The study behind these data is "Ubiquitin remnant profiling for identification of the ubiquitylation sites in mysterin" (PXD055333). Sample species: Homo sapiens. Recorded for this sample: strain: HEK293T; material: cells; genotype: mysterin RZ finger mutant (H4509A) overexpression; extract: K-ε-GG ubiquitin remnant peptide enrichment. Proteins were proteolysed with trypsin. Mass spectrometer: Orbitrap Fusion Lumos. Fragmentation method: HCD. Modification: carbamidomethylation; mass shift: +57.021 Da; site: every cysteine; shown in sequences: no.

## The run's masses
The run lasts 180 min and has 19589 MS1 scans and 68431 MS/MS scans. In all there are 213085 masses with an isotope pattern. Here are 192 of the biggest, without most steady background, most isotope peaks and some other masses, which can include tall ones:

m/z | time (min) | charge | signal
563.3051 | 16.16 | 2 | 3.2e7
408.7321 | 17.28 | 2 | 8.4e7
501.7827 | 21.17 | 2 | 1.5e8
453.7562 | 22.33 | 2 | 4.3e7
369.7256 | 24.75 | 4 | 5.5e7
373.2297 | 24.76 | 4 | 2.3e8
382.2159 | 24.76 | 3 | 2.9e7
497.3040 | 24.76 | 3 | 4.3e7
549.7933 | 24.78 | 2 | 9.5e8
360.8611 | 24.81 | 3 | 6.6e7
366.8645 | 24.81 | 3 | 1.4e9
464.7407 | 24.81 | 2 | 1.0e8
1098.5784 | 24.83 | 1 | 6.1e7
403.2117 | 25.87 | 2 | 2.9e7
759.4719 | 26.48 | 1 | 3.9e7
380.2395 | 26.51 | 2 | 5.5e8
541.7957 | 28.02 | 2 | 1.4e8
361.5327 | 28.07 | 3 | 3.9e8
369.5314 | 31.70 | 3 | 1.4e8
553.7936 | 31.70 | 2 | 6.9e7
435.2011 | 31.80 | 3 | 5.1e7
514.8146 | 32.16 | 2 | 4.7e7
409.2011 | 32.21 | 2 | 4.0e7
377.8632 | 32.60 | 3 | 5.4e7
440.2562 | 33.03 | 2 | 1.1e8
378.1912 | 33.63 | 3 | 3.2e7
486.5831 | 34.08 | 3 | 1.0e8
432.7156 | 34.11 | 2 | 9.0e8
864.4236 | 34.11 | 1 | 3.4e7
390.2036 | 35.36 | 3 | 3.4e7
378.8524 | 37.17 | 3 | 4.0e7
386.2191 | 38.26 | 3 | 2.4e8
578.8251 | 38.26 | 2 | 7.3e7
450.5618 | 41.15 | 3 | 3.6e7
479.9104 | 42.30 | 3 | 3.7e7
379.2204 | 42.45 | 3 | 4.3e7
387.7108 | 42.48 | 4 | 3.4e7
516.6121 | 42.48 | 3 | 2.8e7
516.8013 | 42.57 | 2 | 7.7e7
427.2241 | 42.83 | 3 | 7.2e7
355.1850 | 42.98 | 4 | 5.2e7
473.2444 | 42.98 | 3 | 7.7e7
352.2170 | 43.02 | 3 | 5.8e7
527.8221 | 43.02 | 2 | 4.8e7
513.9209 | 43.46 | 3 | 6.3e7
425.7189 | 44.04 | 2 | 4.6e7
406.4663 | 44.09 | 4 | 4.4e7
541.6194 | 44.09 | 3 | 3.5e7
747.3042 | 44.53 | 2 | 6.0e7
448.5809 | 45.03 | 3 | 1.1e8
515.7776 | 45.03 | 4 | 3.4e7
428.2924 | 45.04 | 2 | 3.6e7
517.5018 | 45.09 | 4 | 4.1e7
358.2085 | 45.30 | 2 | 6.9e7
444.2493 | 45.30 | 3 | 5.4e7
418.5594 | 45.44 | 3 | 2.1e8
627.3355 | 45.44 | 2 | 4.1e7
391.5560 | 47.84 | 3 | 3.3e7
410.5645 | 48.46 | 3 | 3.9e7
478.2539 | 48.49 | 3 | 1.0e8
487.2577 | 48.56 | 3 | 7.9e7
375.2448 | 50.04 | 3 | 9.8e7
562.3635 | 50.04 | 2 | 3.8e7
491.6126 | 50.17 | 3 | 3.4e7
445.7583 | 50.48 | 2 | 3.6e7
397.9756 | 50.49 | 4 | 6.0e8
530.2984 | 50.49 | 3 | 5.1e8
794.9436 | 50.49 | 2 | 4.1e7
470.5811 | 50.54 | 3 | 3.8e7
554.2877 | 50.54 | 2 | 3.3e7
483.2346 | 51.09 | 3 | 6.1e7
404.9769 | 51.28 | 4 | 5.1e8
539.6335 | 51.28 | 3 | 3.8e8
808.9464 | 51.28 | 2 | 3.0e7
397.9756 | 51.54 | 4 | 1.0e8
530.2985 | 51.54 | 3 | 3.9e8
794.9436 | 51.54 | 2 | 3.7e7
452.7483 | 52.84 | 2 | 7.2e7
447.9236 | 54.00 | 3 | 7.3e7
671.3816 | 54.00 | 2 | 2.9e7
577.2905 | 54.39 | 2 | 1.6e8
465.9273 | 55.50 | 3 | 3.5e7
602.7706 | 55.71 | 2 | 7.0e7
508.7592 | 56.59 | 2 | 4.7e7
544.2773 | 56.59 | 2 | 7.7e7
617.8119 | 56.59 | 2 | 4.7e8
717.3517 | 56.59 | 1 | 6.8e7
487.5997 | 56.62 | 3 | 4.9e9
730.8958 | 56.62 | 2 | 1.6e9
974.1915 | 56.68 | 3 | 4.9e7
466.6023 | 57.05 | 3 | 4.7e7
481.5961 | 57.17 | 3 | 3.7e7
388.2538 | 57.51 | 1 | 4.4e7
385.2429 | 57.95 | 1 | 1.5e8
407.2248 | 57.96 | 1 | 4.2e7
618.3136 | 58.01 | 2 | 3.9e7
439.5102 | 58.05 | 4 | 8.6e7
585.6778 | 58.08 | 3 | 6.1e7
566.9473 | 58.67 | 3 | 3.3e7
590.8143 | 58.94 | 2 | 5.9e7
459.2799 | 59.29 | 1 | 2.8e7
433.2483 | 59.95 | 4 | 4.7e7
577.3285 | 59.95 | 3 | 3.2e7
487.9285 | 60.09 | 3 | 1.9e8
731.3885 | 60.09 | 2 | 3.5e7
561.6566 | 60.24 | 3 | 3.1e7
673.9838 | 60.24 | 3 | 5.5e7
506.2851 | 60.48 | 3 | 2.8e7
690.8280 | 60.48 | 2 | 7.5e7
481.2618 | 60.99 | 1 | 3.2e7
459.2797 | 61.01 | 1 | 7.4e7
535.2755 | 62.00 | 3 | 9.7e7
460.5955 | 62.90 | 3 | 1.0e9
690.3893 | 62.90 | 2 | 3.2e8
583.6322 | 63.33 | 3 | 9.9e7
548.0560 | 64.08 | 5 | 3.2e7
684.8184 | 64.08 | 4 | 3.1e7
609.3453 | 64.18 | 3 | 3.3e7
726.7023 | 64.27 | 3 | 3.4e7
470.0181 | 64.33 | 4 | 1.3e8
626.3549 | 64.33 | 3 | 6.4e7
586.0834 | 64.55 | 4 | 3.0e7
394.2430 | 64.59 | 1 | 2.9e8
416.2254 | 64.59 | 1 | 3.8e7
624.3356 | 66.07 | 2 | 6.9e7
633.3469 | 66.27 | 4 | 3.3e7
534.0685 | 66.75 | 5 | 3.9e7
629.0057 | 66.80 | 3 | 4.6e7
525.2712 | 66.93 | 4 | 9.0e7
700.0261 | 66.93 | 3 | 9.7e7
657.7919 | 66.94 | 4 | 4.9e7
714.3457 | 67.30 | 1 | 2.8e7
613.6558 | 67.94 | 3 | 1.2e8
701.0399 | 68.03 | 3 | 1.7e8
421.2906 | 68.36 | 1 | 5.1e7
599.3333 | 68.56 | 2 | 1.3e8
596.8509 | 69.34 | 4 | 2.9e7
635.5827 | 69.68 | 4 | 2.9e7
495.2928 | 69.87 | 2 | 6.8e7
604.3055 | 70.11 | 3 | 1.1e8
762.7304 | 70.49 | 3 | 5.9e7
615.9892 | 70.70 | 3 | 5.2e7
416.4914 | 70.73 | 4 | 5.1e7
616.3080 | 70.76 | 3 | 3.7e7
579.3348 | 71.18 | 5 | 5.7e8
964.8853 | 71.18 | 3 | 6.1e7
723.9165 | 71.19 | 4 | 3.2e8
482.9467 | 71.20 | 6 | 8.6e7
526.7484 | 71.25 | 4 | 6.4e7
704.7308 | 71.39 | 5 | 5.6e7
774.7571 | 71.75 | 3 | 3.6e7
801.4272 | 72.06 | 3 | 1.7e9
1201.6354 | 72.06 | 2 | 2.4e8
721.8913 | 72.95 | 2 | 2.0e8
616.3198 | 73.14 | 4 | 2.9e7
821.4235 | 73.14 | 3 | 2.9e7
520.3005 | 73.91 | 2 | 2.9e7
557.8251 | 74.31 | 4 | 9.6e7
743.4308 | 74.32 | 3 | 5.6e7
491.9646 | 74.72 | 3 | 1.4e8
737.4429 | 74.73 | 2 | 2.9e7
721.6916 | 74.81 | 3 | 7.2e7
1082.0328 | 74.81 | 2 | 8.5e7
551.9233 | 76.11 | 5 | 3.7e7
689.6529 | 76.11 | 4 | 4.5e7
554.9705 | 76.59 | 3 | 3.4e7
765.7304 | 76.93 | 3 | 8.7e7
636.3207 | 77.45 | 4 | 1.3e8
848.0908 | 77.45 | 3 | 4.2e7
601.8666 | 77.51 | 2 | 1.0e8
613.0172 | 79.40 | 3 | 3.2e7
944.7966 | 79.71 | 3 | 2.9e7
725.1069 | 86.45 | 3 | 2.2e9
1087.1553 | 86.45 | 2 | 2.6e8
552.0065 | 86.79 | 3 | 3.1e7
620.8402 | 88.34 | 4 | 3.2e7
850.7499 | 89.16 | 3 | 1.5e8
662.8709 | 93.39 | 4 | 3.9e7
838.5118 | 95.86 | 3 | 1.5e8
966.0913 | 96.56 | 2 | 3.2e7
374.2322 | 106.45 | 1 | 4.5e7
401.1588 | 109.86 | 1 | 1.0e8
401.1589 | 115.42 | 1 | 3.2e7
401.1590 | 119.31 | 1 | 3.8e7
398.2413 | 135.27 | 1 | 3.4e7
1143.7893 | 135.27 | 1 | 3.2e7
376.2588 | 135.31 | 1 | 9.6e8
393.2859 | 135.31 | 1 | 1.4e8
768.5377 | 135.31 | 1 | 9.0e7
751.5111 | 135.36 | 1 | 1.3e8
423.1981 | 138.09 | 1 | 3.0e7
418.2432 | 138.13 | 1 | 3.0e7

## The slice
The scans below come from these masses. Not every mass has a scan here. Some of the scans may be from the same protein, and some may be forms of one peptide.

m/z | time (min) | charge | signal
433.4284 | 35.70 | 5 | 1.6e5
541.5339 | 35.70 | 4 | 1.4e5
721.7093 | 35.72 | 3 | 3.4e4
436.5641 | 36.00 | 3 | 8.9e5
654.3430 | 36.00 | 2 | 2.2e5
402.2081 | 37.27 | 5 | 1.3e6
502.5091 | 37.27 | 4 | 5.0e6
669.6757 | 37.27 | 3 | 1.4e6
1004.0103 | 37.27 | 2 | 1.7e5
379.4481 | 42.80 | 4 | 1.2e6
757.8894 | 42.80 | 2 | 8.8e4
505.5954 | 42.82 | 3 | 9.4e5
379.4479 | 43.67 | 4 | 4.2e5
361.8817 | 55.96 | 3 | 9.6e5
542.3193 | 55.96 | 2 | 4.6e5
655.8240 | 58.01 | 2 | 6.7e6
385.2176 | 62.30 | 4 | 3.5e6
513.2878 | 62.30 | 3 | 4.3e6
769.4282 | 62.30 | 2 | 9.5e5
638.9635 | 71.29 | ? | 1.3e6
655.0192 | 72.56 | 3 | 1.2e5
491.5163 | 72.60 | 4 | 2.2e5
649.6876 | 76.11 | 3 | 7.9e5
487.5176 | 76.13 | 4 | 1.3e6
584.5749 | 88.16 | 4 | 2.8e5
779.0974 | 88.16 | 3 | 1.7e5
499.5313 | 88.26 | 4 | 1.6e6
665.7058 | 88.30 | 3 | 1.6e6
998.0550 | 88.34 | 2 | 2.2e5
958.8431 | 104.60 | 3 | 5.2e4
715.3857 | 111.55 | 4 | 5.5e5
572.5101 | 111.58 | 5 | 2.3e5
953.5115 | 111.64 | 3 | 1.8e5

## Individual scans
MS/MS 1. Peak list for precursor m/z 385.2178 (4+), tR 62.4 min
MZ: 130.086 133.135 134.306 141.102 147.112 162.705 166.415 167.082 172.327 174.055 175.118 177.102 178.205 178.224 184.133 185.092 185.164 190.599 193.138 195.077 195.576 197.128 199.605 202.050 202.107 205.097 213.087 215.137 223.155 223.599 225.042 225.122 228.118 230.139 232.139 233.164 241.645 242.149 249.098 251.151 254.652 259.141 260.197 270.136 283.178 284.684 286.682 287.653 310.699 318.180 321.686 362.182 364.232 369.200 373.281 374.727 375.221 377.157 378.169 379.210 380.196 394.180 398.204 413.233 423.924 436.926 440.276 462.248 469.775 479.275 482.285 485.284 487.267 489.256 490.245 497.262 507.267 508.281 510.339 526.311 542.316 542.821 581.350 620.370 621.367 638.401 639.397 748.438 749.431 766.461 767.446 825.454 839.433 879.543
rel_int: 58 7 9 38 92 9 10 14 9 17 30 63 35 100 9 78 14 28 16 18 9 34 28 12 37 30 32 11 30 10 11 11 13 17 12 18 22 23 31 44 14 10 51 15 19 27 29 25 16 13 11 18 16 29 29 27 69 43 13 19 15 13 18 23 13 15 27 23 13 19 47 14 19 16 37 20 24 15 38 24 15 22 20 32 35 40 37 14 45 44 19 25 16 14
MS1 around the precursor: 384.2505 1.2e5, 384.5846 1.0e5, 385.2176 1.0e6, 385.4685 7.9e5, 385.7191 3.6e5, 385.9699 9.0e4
Peak identities: 147.112: y1 +K; 260.197: y2 +L; 373.281: y3 +I; 510.339: y4 +H; 638.401: y5 +Q; 766.461: y6 +Q; 879.543: y7 +L; 440.276: y7++; 542.316: y9++ +GF; 213.087: b2 +DP; 228.118: b3++ +K[GG]; 130.086: y1-NH3; 621.367: y5-NH3; 749.431: y6-NH3; 375.221: y6-NH3++; 195.077: b2-H2O; 185.092: a2; 318.180: int. GFL; 364.232: int. HIL; 379.210: int. QHI; 394.180: int. QQH; 507.267: int. LQQH
Candidate: DPK[GG]GFLQQHILK - near certain

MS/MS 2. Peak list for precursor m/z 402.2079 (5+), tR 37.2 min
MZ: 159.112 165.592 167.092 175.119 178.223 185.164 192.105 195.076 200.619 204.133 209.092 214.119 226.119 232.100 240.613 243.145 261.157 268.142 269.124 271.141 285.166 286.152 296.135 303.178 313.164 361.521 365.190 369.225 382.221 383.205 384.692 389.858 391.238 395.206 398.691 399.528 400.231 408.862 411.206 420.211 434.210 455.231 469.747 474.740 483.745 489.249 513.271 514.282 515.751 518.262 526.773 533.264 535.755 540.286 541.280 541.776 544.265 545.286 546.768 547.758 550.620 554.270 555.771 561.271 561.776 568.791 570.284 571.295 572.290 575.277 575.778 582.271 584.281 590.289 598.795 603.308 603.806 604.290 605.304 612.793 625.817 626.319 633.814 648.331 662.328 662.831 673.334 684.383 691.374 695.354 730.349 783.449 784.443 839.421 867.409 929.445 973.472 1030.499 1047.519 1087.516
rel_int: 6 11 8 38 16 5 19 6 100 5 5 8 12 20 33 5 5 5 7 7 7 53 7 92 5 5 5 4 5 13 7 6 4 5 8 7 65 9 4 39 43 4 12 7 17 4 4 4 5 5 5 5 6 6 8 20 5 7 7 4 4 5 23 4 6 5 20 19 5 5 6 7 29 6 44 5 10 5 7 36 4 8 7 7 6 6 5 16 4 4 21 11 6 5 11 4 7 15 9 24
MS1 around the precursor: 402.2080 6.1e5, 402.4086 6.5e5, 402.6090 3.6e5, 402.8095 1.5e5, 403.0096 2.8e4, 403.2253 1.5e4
Peak identities: 175.119: y1 +R; 303.178: y2 +Q; 400.231: y3 +P; 200.619: y3++; 514.282: y4 +N; 571.295: y5 +G; 286.152: y5++; 684.383: y6 +L; 783.449: y7 +V; 550.620: y15+++; 929.445: b7; 1030.499: b8 +T; 515.751: b8++; 1087.516: b9 +G; 544.265: b9++; 612.793: b10++ +H; 408.862: b10+++; 662.328: b11++ +V; 285.166: y2-H2O; 382.221: y3-H2O; 383.205: y3-NH3; 192.105: y3-NH3++; 554.270: y5-NH3; 411.206: b3-H2O; 535.755: b9-NH3++; 226.119: int. PQ; 269.124: int. GNP; 296.135: int. TGH; 395.206: int. TGHV; 662.831: b11++ iso1
Candidate: DK[GG]ADRTQTGHVLGNPQR - near certain

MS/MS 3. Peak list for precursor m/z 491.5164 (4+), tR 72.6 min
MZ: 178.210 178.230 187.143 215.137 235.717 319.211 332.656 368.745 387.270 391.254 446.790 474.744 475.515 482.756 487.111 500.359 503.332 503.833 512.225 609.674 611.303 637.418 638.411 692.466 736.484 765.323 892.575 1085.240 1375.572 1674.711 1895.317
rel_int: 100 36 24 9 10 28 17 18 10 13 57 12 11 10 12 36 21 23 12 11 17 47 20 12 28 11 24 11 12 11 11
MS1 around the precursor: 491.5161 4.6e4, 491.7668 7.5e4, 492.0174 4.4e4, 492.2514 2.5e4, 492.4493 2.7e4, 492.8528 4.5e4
Peak identities: 387.270: y3 +VLR; 500.359: y4 +L; 637.418: y5 +H; 319.211: y5++; 736.484: y6 +V; 368.745: y6++; 892.575: y8 +GV; 446.790: y8++; 503.332: y9++ +I; 475.515: parent-CH4SO++++; 187.143: int. TI-CO; 215.137: int. TI; 503.833: y9++ iso1
Candidate: M[Oxidation]LGHSADETIGVVHLVLR - very likely

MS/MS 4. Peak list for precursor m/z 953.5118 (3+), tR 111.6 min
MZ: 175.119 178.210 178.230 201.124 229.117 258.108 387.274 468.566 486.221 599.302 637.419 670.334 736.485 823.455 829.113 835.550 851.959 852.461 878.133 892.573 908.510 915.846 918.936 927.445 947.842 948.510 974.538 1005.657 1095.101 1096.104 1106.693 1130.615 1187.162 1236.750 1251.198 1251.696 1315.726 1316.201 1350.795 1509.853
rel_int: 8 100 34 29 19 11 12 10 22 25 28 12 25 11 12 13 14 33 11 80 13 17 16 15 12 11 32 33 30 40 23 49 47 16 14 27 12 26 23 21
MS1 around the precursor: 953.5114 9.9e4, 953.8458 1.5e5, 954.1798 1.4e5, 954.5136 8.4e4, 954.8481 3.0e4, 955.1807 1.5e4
Compared with scan 3, this peptide measures about 895.48 Da heavier. The peaks in common include scan 3's y3, y5, y6 and y8.
Peak identities: 175.119: y1 +R; 387.274: y3 +VL; 637.419: y5 +HL; 736.485: y6 +V; 835.550: y7 +V; 892.573: y8 +G; 1005.657: y9 +I; 1106.693: y10 +T; 1350.795: y12 +DE; 823.455: y15++ +HSA; 851.959: y16++ +G; 908.510: y17++ +L; 1095.101: y19++ +K[GG]M; 1130.615: y20++ +A; 1187.162: y21++ +L; 1251.198: y22++ +Q; 1315.726: y23++ +E; 229.117: b2 +DL; 486.221: b4 +EQ; 599.302: b5 +L; 670.334: b6 +A; 927.445: b16++; 918.936: b16-NH3++; 201.124: a2; 947.842: parent-NH3+++; 258.108: int. EQ; 1251.696: y22++ iso1
Candidate: DLEQLAK[GG]MLGHSADETIGVVHLVLR - near certain

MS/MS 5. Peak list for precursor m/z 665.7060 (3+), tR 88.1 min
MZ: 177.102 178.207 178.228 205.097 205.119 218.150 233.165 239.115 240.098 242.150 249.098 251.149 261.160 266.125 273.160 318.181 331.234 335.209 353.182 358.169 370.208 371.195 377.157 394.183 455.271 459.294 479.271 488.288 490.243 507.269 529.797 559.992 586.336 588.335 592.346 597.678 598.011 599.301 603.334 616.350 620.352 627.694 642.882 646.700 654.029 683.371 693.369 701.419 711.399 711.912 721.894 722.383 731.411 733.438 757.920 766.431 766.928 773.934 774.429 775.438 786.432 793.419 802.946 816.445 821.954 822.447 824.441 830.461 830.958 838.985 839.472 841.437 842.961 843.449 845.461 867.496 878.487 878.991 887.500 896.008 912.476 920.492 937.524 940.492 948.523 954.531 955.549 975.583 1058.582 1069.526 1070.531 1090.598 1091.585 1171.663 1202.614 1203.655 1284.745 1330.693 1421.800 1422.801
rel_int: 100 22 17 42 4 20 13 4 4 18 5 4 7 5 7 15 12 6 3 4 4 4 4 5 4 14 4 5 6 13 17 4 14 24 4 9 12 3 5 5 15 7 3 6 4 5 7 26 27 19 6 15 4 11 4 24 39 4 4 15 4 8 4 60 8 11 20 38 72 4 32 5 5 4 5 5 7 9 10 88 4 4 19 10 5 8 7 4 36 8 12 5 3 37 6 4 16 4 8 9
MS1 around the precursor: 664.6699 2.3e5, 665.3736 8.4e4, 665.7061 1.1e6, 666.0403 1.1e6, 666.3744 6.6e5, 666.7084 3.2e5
Peak identities: 218.150: y2 +AK; 331.234: y3 +L; 459.294: y4 +Q; 588.335: y5 +E; 701.419: y6 +L; 816.445: y7 +D; 1058.582: y8 +K[GG]; 529.797: y8++; 1171.663: y9 +L; 586.336: y9++; 1284.745: y10 +I; 642.882: y10++; 1421.800: y11 +H; 775.438: y12++ +Q; 839.472: y13++ +Q; 896.008: y14++ +L; 597.678: y14+++; 646.700: y15+++ +F; 205.097: b2 +GF; 318.181: b3 +L; 824.441: b7; 937.524: b8 +L; 766.431: y12-H2O++; 766.928: y12-NH3++; 830.461: y13-H2O++; 830.958: y13-NH3++; 887.500: y14-NH3++; 920.492: b8-NH3; 177.102: a2; 233.165: int. FL-CO; 242.150: int. LQ; 251.149: int. HI; 261.160: int. FL; 266.125: int. QH; 353.182: int. LEQ-H2O; 370.208: int. LQQ; 371.195: int. LEQ; 394.183: int. QQH; 507.269: int. LQQH; 598.011: y14+++ iso1; 1422.801: y11 iso1
Candidate: GFLQQHILK[GG]DLEQLAK - near certain

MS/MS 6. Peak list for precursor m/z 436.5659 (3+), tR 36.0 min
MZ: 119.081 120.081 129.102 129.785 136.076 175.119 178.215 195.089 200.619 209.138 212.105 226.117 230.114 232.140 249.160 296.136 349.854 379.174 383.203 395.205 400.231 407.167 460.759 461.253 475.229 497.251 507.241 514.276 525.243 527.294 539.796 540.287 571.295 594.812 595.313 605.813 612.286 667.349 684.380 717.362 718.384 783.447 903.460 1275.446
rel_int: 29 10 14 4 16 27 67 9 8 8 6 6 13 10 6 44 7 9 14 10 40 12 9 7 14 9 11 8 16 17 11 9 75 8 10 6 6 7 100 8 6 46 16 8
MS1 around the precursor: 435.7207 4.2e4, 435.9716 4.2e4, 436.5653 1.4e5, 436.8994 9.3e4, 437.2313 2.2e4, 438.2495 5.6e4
Against scan 2, this peptide measures about 699.33 Da lighter. The peaks in common include scan 2's y1, y3, y3++, y4, y5, y6 and y7. Moved by the same mass: scan 2's b7 to 230.114 (b2 here).
Peak identities: 175.119: y1 +R; 400.231: y3 +PQ; 200.619: y3++; 514.276: y4 +N; 571.295: y5 +G; 684.380: y6 +L; 783.447: y7 +V; 460.759: y8++ +H; 539.796: y10++ +TG; 230.114: b2 +TQ; 525.243: b5 +TGH; 383.203: y3-NH3; 497.251: y4-NH3; 667.349: y6-NH3; 594.812: y11-H2O++; 595.313: y11-NH3++; 212.105: b2-H2O; 195.089: int. GH; 226.117: int. PQ; 296.136: int. TGH; 395.205: int. TGHV
Candidate: TQTGHVLGNPQR - near certain

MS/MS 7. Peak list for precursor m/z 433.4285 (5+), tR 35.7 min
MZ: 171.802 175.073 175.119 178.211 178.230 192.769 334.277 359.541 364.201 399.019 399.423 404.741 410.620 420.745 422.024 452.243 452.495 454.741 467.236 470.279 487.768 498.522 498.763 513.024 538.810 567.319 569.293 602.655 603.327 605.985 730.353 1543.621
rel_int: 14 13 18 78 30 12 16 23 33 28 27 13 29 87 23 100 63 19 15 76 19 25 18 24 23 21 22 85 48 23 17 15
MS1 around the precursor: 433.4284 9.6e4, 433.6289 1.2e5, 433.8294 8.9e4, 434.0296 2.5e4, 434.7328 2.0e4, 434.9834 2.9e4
Relative to scan 2, the neutral mass is about 156.10 Da heavier. The peaks in common include that scan's y1. Moved by the same mass, divided by the ion's charge: that scan's y5++ to 364.201 (y6++ here), y15+++ to 602.655 (y16+++ here).
Peak identities: 175.119: y1 +R; 364.201: y6++; 420.745: y7++ +L; 470.279: y8++ +V; 538.810: y9++ +H; 359.541: y9+++; 567.319: y10++ +G; 602.655: y16+++
Candidate: DK[GG]ADRTQTGHVLGNPQRR - very likely

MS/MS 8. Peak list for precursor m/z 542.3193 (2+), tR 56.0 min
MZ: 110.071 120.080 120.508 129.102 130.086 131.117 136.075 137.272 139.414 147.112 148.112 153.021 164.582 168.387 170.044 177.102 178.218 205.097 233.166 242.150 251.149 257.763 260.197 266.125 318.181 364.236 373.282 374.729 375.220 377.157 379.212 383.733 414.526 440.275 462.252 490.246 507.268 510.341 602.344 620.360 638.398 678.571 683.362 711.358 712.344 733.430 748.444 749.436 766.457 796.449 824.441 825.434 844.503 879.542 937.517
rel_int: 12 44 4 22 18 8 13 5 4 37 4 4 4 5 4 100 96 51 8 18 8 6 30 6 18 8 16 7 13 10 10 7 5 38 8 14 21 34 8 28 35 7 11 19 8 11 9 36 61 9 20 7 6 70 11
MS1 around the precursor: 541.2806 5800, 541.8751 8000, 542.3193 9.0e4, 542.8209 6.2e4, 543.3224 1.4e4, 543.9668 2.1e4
Compared with scan 1, this peptide measures about 454.22 Da lighter. Shared peaks include scan 1's y1, y2, y3, y4, y5, y6, y7 and y7++.
Peak identities: 147.112: y1 +K; 260.197: y2 +L; 373.282: y3 +I; 510.341: y4 +H; 638.398: y5 +Q; 766.457: y6 +Q; 383.733: y6++; 879.542: y7 +L; 440.275: y7++; 205.097: b2 +GF; 318.181: b3 +L; 711.358: b6 +QQH; 824.441: b7 +I; 937.517: b8 +L; 129.102: y1-H2O; 130.086: y1-NH3; 749.436: y6-NH3; 375.220: y6-NH3++; 177.102: a2; 683.362: a6; 796.449: a7; 242.150: int. LQ; 251.149: int. HI; 266.125: int. QH; 364.236: int. HIL; 507.268: int. LQQH; 110.071: imm H; 120.080: imm F
Candidate: GFLQQHILK - near certain

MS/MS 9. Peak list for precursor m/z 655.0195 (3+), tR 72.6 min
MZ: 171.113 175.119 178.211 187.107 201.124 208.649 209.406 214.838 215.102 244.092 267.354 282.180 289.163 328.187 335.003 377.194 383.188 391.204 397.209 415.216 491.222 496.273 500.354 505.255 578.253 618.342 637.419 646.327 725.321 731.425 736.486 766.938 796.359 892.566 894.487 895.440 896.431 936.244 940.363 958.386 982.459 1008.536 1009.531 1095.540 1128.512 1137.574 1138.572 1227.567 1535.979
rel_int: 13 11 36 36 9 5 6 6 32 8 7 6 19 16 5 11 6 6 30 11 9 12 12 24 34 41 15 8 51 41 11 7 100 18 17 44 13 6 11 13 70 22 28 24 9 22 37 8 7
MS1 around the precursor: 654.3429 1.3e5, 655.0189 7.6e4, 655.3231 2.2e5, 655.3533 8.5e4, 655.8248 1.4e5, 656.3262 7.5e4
Same neutral mass as scan 3, at another charge and at about the same time. Shared peaks include that scan's y4, y5, y6 and y8.
Peak identities: 175.119: y1 +R; 500.354: y4 +LVL; 637.419: y5 +H; 736.486: y6 +V; 892.566: y8 +GV; 958.386: b9; 1128.512: b11 +IG; 1227.567: b12 +V
Candidate: M[Oxidation]LGHSADETIGVVHLVLR - very likely
Probably mixed in: DVLSVAFSSDNR, 2+, precursor 655.32. Ions: 215.102: b2; 289.163: y2; 328.187: b3; 415.216: b4; 491.222: y4; 578.253: y5; 725.321: y6; 796.359: y7; 982.459: y9; 1095.540: y10

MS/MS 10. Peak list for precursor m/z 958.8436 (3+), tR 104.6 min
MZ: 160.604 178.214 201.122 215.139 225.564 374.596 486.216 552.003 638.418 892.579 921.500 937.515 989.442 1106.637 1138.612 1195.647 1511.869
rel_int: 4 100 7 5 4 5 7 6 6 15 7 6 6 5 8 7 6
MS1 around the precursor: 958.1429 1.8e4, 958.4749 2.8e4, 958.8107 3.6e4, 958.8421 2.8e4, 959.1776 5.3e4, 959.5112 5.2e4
Against scan 4, the neutral mass is about 16.00 Da heavier. Recurring here: scan 4's b4 and y8. Shifted by that mass, divided by the ion's charge: scan 4's y20++ to 1138.612.
Peak identities: 892.579: y8; 1138.612: y20++; 486.216: b4; 201.122: a2; 937.515: parent-CH4SO+++
Candidate: DLEQLAK[GG]M[Oxidation]LGHSADETIGVVHLVLR - toss-up

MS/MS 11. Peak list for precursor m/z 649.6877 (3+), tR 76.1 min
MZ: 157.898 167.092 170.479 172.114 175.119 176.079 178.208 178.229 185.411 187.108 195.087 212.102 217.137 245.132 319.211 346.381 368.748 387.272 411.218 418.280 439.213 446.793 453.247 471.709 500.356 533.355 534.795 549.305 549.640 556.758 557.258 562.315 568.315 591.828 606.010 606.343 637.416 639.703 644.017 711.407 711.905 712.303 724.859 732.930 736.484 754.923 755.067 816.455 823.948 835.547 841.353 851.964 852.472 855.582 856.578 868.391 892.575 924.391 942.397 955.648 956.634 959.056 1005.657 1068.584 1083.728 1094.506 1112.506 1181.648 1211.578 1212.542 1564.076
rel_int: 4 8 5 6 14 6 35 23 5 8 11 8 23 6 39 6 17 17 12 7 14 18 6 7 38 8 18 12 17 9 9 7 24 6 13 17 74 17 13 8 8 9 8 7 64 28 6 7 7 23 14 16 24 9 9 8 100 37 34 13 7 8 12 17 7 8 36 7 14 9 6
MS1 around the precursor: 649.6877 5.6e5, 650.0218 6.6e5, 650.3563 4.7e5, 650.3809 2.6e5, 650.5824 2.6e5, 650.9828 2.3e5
Against scan 3, this peptide measures about 16.00 Da lighter. The peaks in common include that scan's y3, y4, y5, y5++, y6, y6++, y8 and y8++.
Peak identities: 175.119: y1 +R; 387.272: y3 +VL; 500.356: y4 +L; 637.416: y5 +H; 319.211: y5++; 736.484: y6 +V; 368.748: y6++; 835.547: y7 +V; 418.280: y7++; 892.575: y8 +G; 446.793: y8++; 1005.657: y9 +I; 711.407: y13++; 754.923: y14++ +S; 549.305: y15+++ +H; 851.964: y16++ +G; 568.315: y16+++; 606.010: y17+++ +L; 245.132: b2 +ML; 439.213: b4 +GH; 712.303: b7 +SAD; 841.353: b8 +E; 942.397: b9 +T; 471.709: b9++; 1112.506: b11 +IG; 556.758: b11++; 1211.578: b12 +V; 924.391: b9-H2O; 1094.506: b11-H2O; 217.137: a2; 411.218: a4; 644.017: parent-NH3+++; 167.092: int. GH-CO; 195.087: int. GH; 549.640: y15+++ iso1; 557.258: b11++ iso1; 606.343: y17+++ iso1; 711.905: y13++ iso1; 852.472: y16++ iso1
Candidate: MLGHSADETIGVVHLVLR - near certain

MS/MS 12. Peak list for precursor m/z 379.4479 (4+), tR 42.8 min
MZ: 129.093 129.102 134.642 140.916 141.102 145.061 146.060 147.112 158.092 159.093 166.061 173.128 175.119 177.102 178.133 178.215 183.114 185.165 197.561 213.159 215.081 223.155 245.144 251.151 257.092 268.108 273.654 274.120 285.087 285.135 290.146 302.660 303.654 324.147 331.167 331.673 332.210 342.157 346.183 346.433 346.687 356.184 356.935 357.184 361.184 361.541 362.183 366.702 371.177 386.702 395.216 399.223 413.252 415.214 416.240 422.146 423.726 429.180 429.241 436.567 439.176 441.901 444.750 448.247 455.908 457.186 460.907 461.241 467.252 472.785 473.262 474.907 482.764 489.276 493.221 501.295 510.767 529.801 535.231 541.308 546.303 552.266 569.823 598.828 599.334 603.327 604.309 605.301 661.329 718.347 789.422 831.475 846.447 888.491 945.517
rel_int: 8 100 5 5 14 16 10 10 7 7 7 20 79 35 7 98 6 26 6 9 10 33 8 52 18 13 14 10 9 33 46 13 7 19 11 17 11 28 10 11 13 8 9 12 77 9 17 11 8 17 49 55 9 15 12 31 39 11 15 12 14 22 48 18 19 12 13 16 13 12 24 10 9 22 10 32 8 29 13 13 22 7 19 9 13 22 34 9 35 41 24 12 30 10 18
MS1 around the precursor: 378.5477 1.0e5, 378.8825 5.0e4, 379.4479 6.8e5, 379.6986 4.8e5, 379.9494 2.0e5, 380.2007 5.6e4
Peak identities: 175.119: y1 +R; 290.146: y2 +D; 361.184: y3 +A; 489.276: y4 +K; 245.144: y4++; 604.309: y5 +D; 302.660: y5++; 846.447: y6 +K[GG]; 423.726: y6++; 945.517: y7 +V; 473.262: y7++; 529.801: y8++ +L; 399.223: y9+++ +H; 448.247: y10+++ +F; 467.252: y11+++ +G; 457.186: b4; 158.092: y1-NH3; 415.214: y6-NH3++; 439.176: b4-H2O; 552.266: b5-H2O; 145.061: a2; 342.157: int. GFH
Candidate: DGFHLVK[GG]DKADR - very likely

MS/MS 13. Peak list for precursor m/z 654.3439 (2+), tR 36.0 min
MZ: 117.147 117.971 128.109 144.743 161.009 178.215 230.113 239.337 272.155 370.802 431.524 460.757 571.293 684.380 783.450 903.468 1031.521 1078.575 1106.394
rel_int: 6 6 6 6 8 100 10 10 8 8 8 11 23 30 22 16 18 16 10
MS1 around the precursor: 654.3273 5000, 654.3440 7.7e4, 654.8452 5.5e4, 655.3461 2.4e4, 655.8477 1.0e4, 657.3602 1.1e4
Same neutral mass as scan 6, in a different charge state and at about the same time. Recurring here: scan 6's b2, y5, y6, y7 and y8++.
Peak identities: 571.293: y5; 684.380: y6 +L; 783.450: y7 +V; 460.757: y8++ +H; 1078.575: y10 +TG; 230.113: b2 +TQ; 903.468: y8-NH3
Candidate: TQTGHVLGNPQR - very likely

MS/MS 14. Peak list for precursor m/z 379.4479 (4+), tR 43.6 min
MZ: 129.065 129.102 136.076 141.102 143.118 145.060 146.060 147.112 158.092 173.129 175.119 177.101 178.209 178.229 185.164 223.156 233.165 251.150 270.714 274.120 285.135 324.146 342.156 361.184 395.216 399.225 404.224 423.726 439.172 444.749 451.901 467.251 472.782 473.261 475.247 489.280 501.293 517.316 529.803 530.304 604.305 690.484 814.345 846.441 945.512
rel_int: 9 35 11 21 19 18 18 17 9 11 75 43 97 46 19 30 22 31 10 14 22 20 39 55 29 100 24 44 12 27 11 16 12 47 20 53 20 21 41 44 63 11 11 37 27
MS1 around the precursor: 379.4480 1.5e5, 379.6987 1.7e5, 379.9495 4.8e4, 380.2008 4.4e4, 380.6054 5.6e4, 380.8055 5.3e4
The same precursor as scan 12. Recurring here: that scan's y5, y6, y6++, y7, y7++, y8++, y9+++ and y11+++.
Peak identities: 175.119: y1 +R; 361.184: y3 +AD; 489.280: y4 +K; 604.305: y5 +D; 846.441: y6 +K[GG]; 423.726: y6++; 945.512: y7 +V; 473.261: y7++; 529.803: y8++ +L; 399.225: y9+++ +H; 467.251: y11+++ +GF; 158.092: y1-NH3; 439.172: b4-H2O; 145.060: a2; 223.156: int. HL-CO; 251.150: int. HL; 285.135: int. FH; 342.156: int. GFH; 530.304: y8++ iso1
Candidate: DGFHLVK[GG]DKADR - near certain

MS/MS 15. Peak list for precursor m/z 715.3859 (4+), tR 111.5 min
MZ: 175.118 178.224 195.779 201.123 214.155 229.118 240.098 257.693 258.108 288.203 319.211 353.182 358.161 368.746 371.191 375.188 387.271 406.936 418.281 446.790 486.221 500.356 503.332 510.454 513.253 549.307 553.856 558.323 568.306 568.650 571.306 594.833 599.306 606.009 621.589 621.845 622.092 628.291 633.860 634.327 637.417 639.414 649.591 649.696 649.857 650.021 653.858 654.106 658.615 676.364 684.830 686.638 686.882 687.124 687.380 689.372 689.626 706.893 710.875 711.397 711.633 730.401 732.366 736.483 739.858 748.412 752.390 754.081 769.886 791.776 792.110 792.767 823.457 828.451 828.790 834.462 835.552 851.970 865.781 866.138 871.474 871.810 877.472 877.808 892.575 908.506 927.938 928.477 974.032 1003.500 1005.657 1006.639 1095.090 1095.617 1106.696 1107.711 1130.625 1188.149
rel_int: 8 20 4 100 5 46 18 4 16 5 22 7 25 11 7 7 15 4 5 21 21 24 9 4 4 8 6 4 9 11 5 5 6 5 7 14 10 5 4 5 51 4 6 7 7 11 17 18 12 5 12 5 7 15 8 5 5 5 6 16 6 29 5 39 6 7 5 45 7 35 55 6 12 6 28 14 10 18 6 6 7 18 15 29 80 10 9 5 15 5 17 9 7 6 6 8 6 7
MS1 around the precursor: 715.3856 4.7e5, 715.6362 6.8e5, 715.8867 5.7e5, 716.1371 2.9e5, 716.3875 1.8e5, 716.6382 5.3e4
Same neutral mass as scan 4, in a different charge state and at about the same time. The peaks in common include scan 4's y8, y9, y10, y15++, y16++, y17++, y19++ and y20++.
Peak identities: 175.118: y1 +R; 288.203: y2 +L; 387.271: y3 +V; 500.356: y4 +L; 637.417: y5 +H; 319.211: y5++; 736.483: y6 +V; 368.746: y6++; 835.552: y7 +V; 418.281: y7++; 892.575: y8 +G; 446.790: y8++; 1005.657: y9 +I; 503.332: y9++; 1106.696: y10 +T; 553.856: y10++; 823.457: y15++; 549.307: y15+++; 851.970: y16++ +G; 568.306: y16+++; 908.506: y17++ +L; 606.009: y17+++; 974.032: y18++ +M; 649.696: y18+++; 1095.090: y19++ +K[GG]; 730.401: y19+++; 1130.625: y20++ +A; 754.081: y20+++; 791.776: y21+++ +L; 834.462: y22+++ +Q; 877.472: y23+++ +E; 229.118: b2 +DL; 358.161: b3 +E; 486.221: b4 +Q; 599.306: b5 +L; 513.253: b8-H2O++; 1003.500: b18-H2O++; 201.123: a2; 571.306: a5; 710.875: parent-H2O++++; 240.098: int. EQ-H2O; 258.108: int. EQ; 353.182: int. LEQ-H2O; 371.191: int. LEQ; 792.110: y21+++ iso1; 877.808: y23+++ iso1
Candidate: DLEQLAK[GG]MLGHSADETIGVVHLVLR - near certain

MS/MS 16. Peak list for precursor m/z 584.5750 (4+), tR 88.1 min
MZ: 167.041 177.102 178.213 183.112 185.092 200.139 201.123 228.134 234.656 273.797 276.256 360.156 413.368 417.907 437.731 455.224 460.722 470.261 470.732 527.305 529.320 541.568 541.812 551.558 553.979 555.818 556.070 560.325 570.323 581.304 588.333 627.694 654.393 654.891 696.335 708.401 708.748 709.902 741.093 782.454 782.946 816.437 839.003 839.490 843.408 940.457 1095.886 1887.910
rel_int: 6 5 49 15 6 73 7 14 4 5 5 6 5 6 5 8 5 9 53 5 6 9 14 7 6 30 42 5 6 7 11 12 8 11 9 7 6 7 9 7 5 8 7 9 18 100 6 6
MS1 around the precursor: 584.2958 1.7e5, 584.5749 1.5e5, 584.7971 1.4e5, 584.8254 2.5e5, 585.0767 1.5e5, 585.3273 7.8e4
Peak identities: 588.333: y5; 816.437: y7 +DL; 529.320: y9++ +LK; 654.393: y11++ +HI; 782.454: y13++ +QQ; 839.003: y14++ +L; 627.694: y16+++ +GF; 708.401: y17+++ +K[GG]; 555.818: y18++++ +P; 455.224: b3 +DPK[GG]; 200.139: y2-H2O; 201.123: y2-NH3; 570.323: y5-H2O; 709.902: y12-NH3++; 185.092: a2; 556.070: y18++++ iso1; 654.891: y11++ iso1
Candidate: DPK[GG]GFLQQHILKDLEQLAK - very likely

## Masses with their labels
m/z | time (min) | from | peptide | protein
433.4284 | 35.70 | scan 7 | DK[GG]ADRTQTGHVLGNPQRR | RNF213
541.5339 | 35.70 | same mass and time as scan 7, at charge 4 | DK[GG]ADRTQTGHVLGNPQRR | RNF213
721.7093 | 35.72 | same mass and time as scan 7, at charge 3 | DK[GG]ADRTQTGHVLGNPQRR | RNF213
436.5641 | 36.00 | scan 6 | TQTGHVLGNPQR | RNF213
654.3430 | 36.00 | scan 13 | TQTGHVLGNPQR | RNF213
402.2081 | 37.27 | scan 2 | DK[GG]ADRTQTGHVLGNPQR | RNF213
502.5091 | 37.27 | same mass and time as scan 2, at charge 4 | DK[GG]ADRTQTGHVLGNPQR | RNF213
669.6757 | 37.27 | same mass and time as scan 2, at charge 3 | DK[GG]ADRTQTGHVLGNPQR | RNF213
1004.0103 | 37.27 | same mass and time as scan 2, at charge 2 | DK[GG]ADRTQTGHVLGNPQR | RNF213
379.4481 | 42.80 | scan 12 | DGFHLVK[GG]DKADR | RNF213
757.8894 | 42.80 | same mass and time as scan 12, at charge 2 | DGFHLVK[GG]DKADR | RNF213
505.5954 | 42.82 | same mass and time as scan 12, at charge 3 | DGFHLVK[GG]DKADR | RNF213
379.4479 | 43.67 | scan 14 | DGFHLVK[GG]DKADR | RNF213
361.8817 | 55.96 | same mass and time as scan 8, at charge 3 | GFLQQHILK | RNF213
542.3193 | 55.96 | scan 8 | GFLQQHILK | RNF213
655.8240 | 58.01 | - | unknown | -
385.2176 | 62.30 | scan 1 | DPK[GG]GFLQQHILK | RNF213
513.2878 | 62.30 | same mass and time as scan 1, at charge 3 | DPK[GG]GFLQQHILK | RNF213
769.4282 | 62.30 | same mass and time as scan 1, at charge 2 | DPK[GG]GFLQQHILK | RNF213
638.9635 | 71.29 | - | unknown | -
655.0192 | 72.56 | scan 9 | M[Oxidation]LGHSADETIGVVHLVLR | RNF213
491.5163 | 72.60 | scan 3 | M[Oxidation]LGHSADETIGVVHLVLR | RNF213
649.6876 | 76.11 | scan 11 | MLGHSADETIGVVHLVLR | RNF213
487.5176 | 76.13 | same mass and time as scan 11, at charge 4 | MLGHSADETIGVVHLVLR | RNF213
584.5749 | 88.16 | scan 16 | DPK[GG]GFLQQHILKDLEQLAK | RNF213
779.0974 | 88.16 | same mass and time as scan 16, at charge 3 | DPK[GG]GFLQQHILKDLEQLAK | RNF213
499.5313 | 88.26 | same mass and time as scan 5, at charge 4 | GFLQQHILK[GG]DLEQLAK | RNF213
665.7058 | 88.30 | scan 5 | GFLQQHILK[GG]DLEQLAK | RNF213
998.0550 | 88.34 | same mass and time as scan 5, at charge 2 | GFLQQHILK[GG]DLEQLAK | RNF213
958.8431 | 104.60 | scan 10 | DLEQLAK[GG]M[Oxidation]LGHSADETIGVVHLVLR (uncertain) | RNF213, if the peptide is right
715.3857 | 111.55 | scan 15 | DLEQLAK[GG]MLGHSADETIGVVHLVLR | RNF213
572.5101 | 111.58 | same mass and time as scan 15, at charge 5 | DLEQLAK[GG]MLGHSADETIGVVHLVLR | RNF213
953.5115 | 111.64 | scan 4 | DLEQLAK[GG]MLGHSADETIGVVHLVLR | RNF213

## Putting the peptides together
- Scans 1, 2, 3, 4, 5, 6, 7, 8, 9, 11, 12, 13, 14, 15 and 16: 10 peptides of E3 ubiquitin-protein ligase RNF213 (RNF213, Q63HN8). These scans cover residues 4541-4565 and 4611-4647 of its 5207 residues. Scan 10 may belong here too.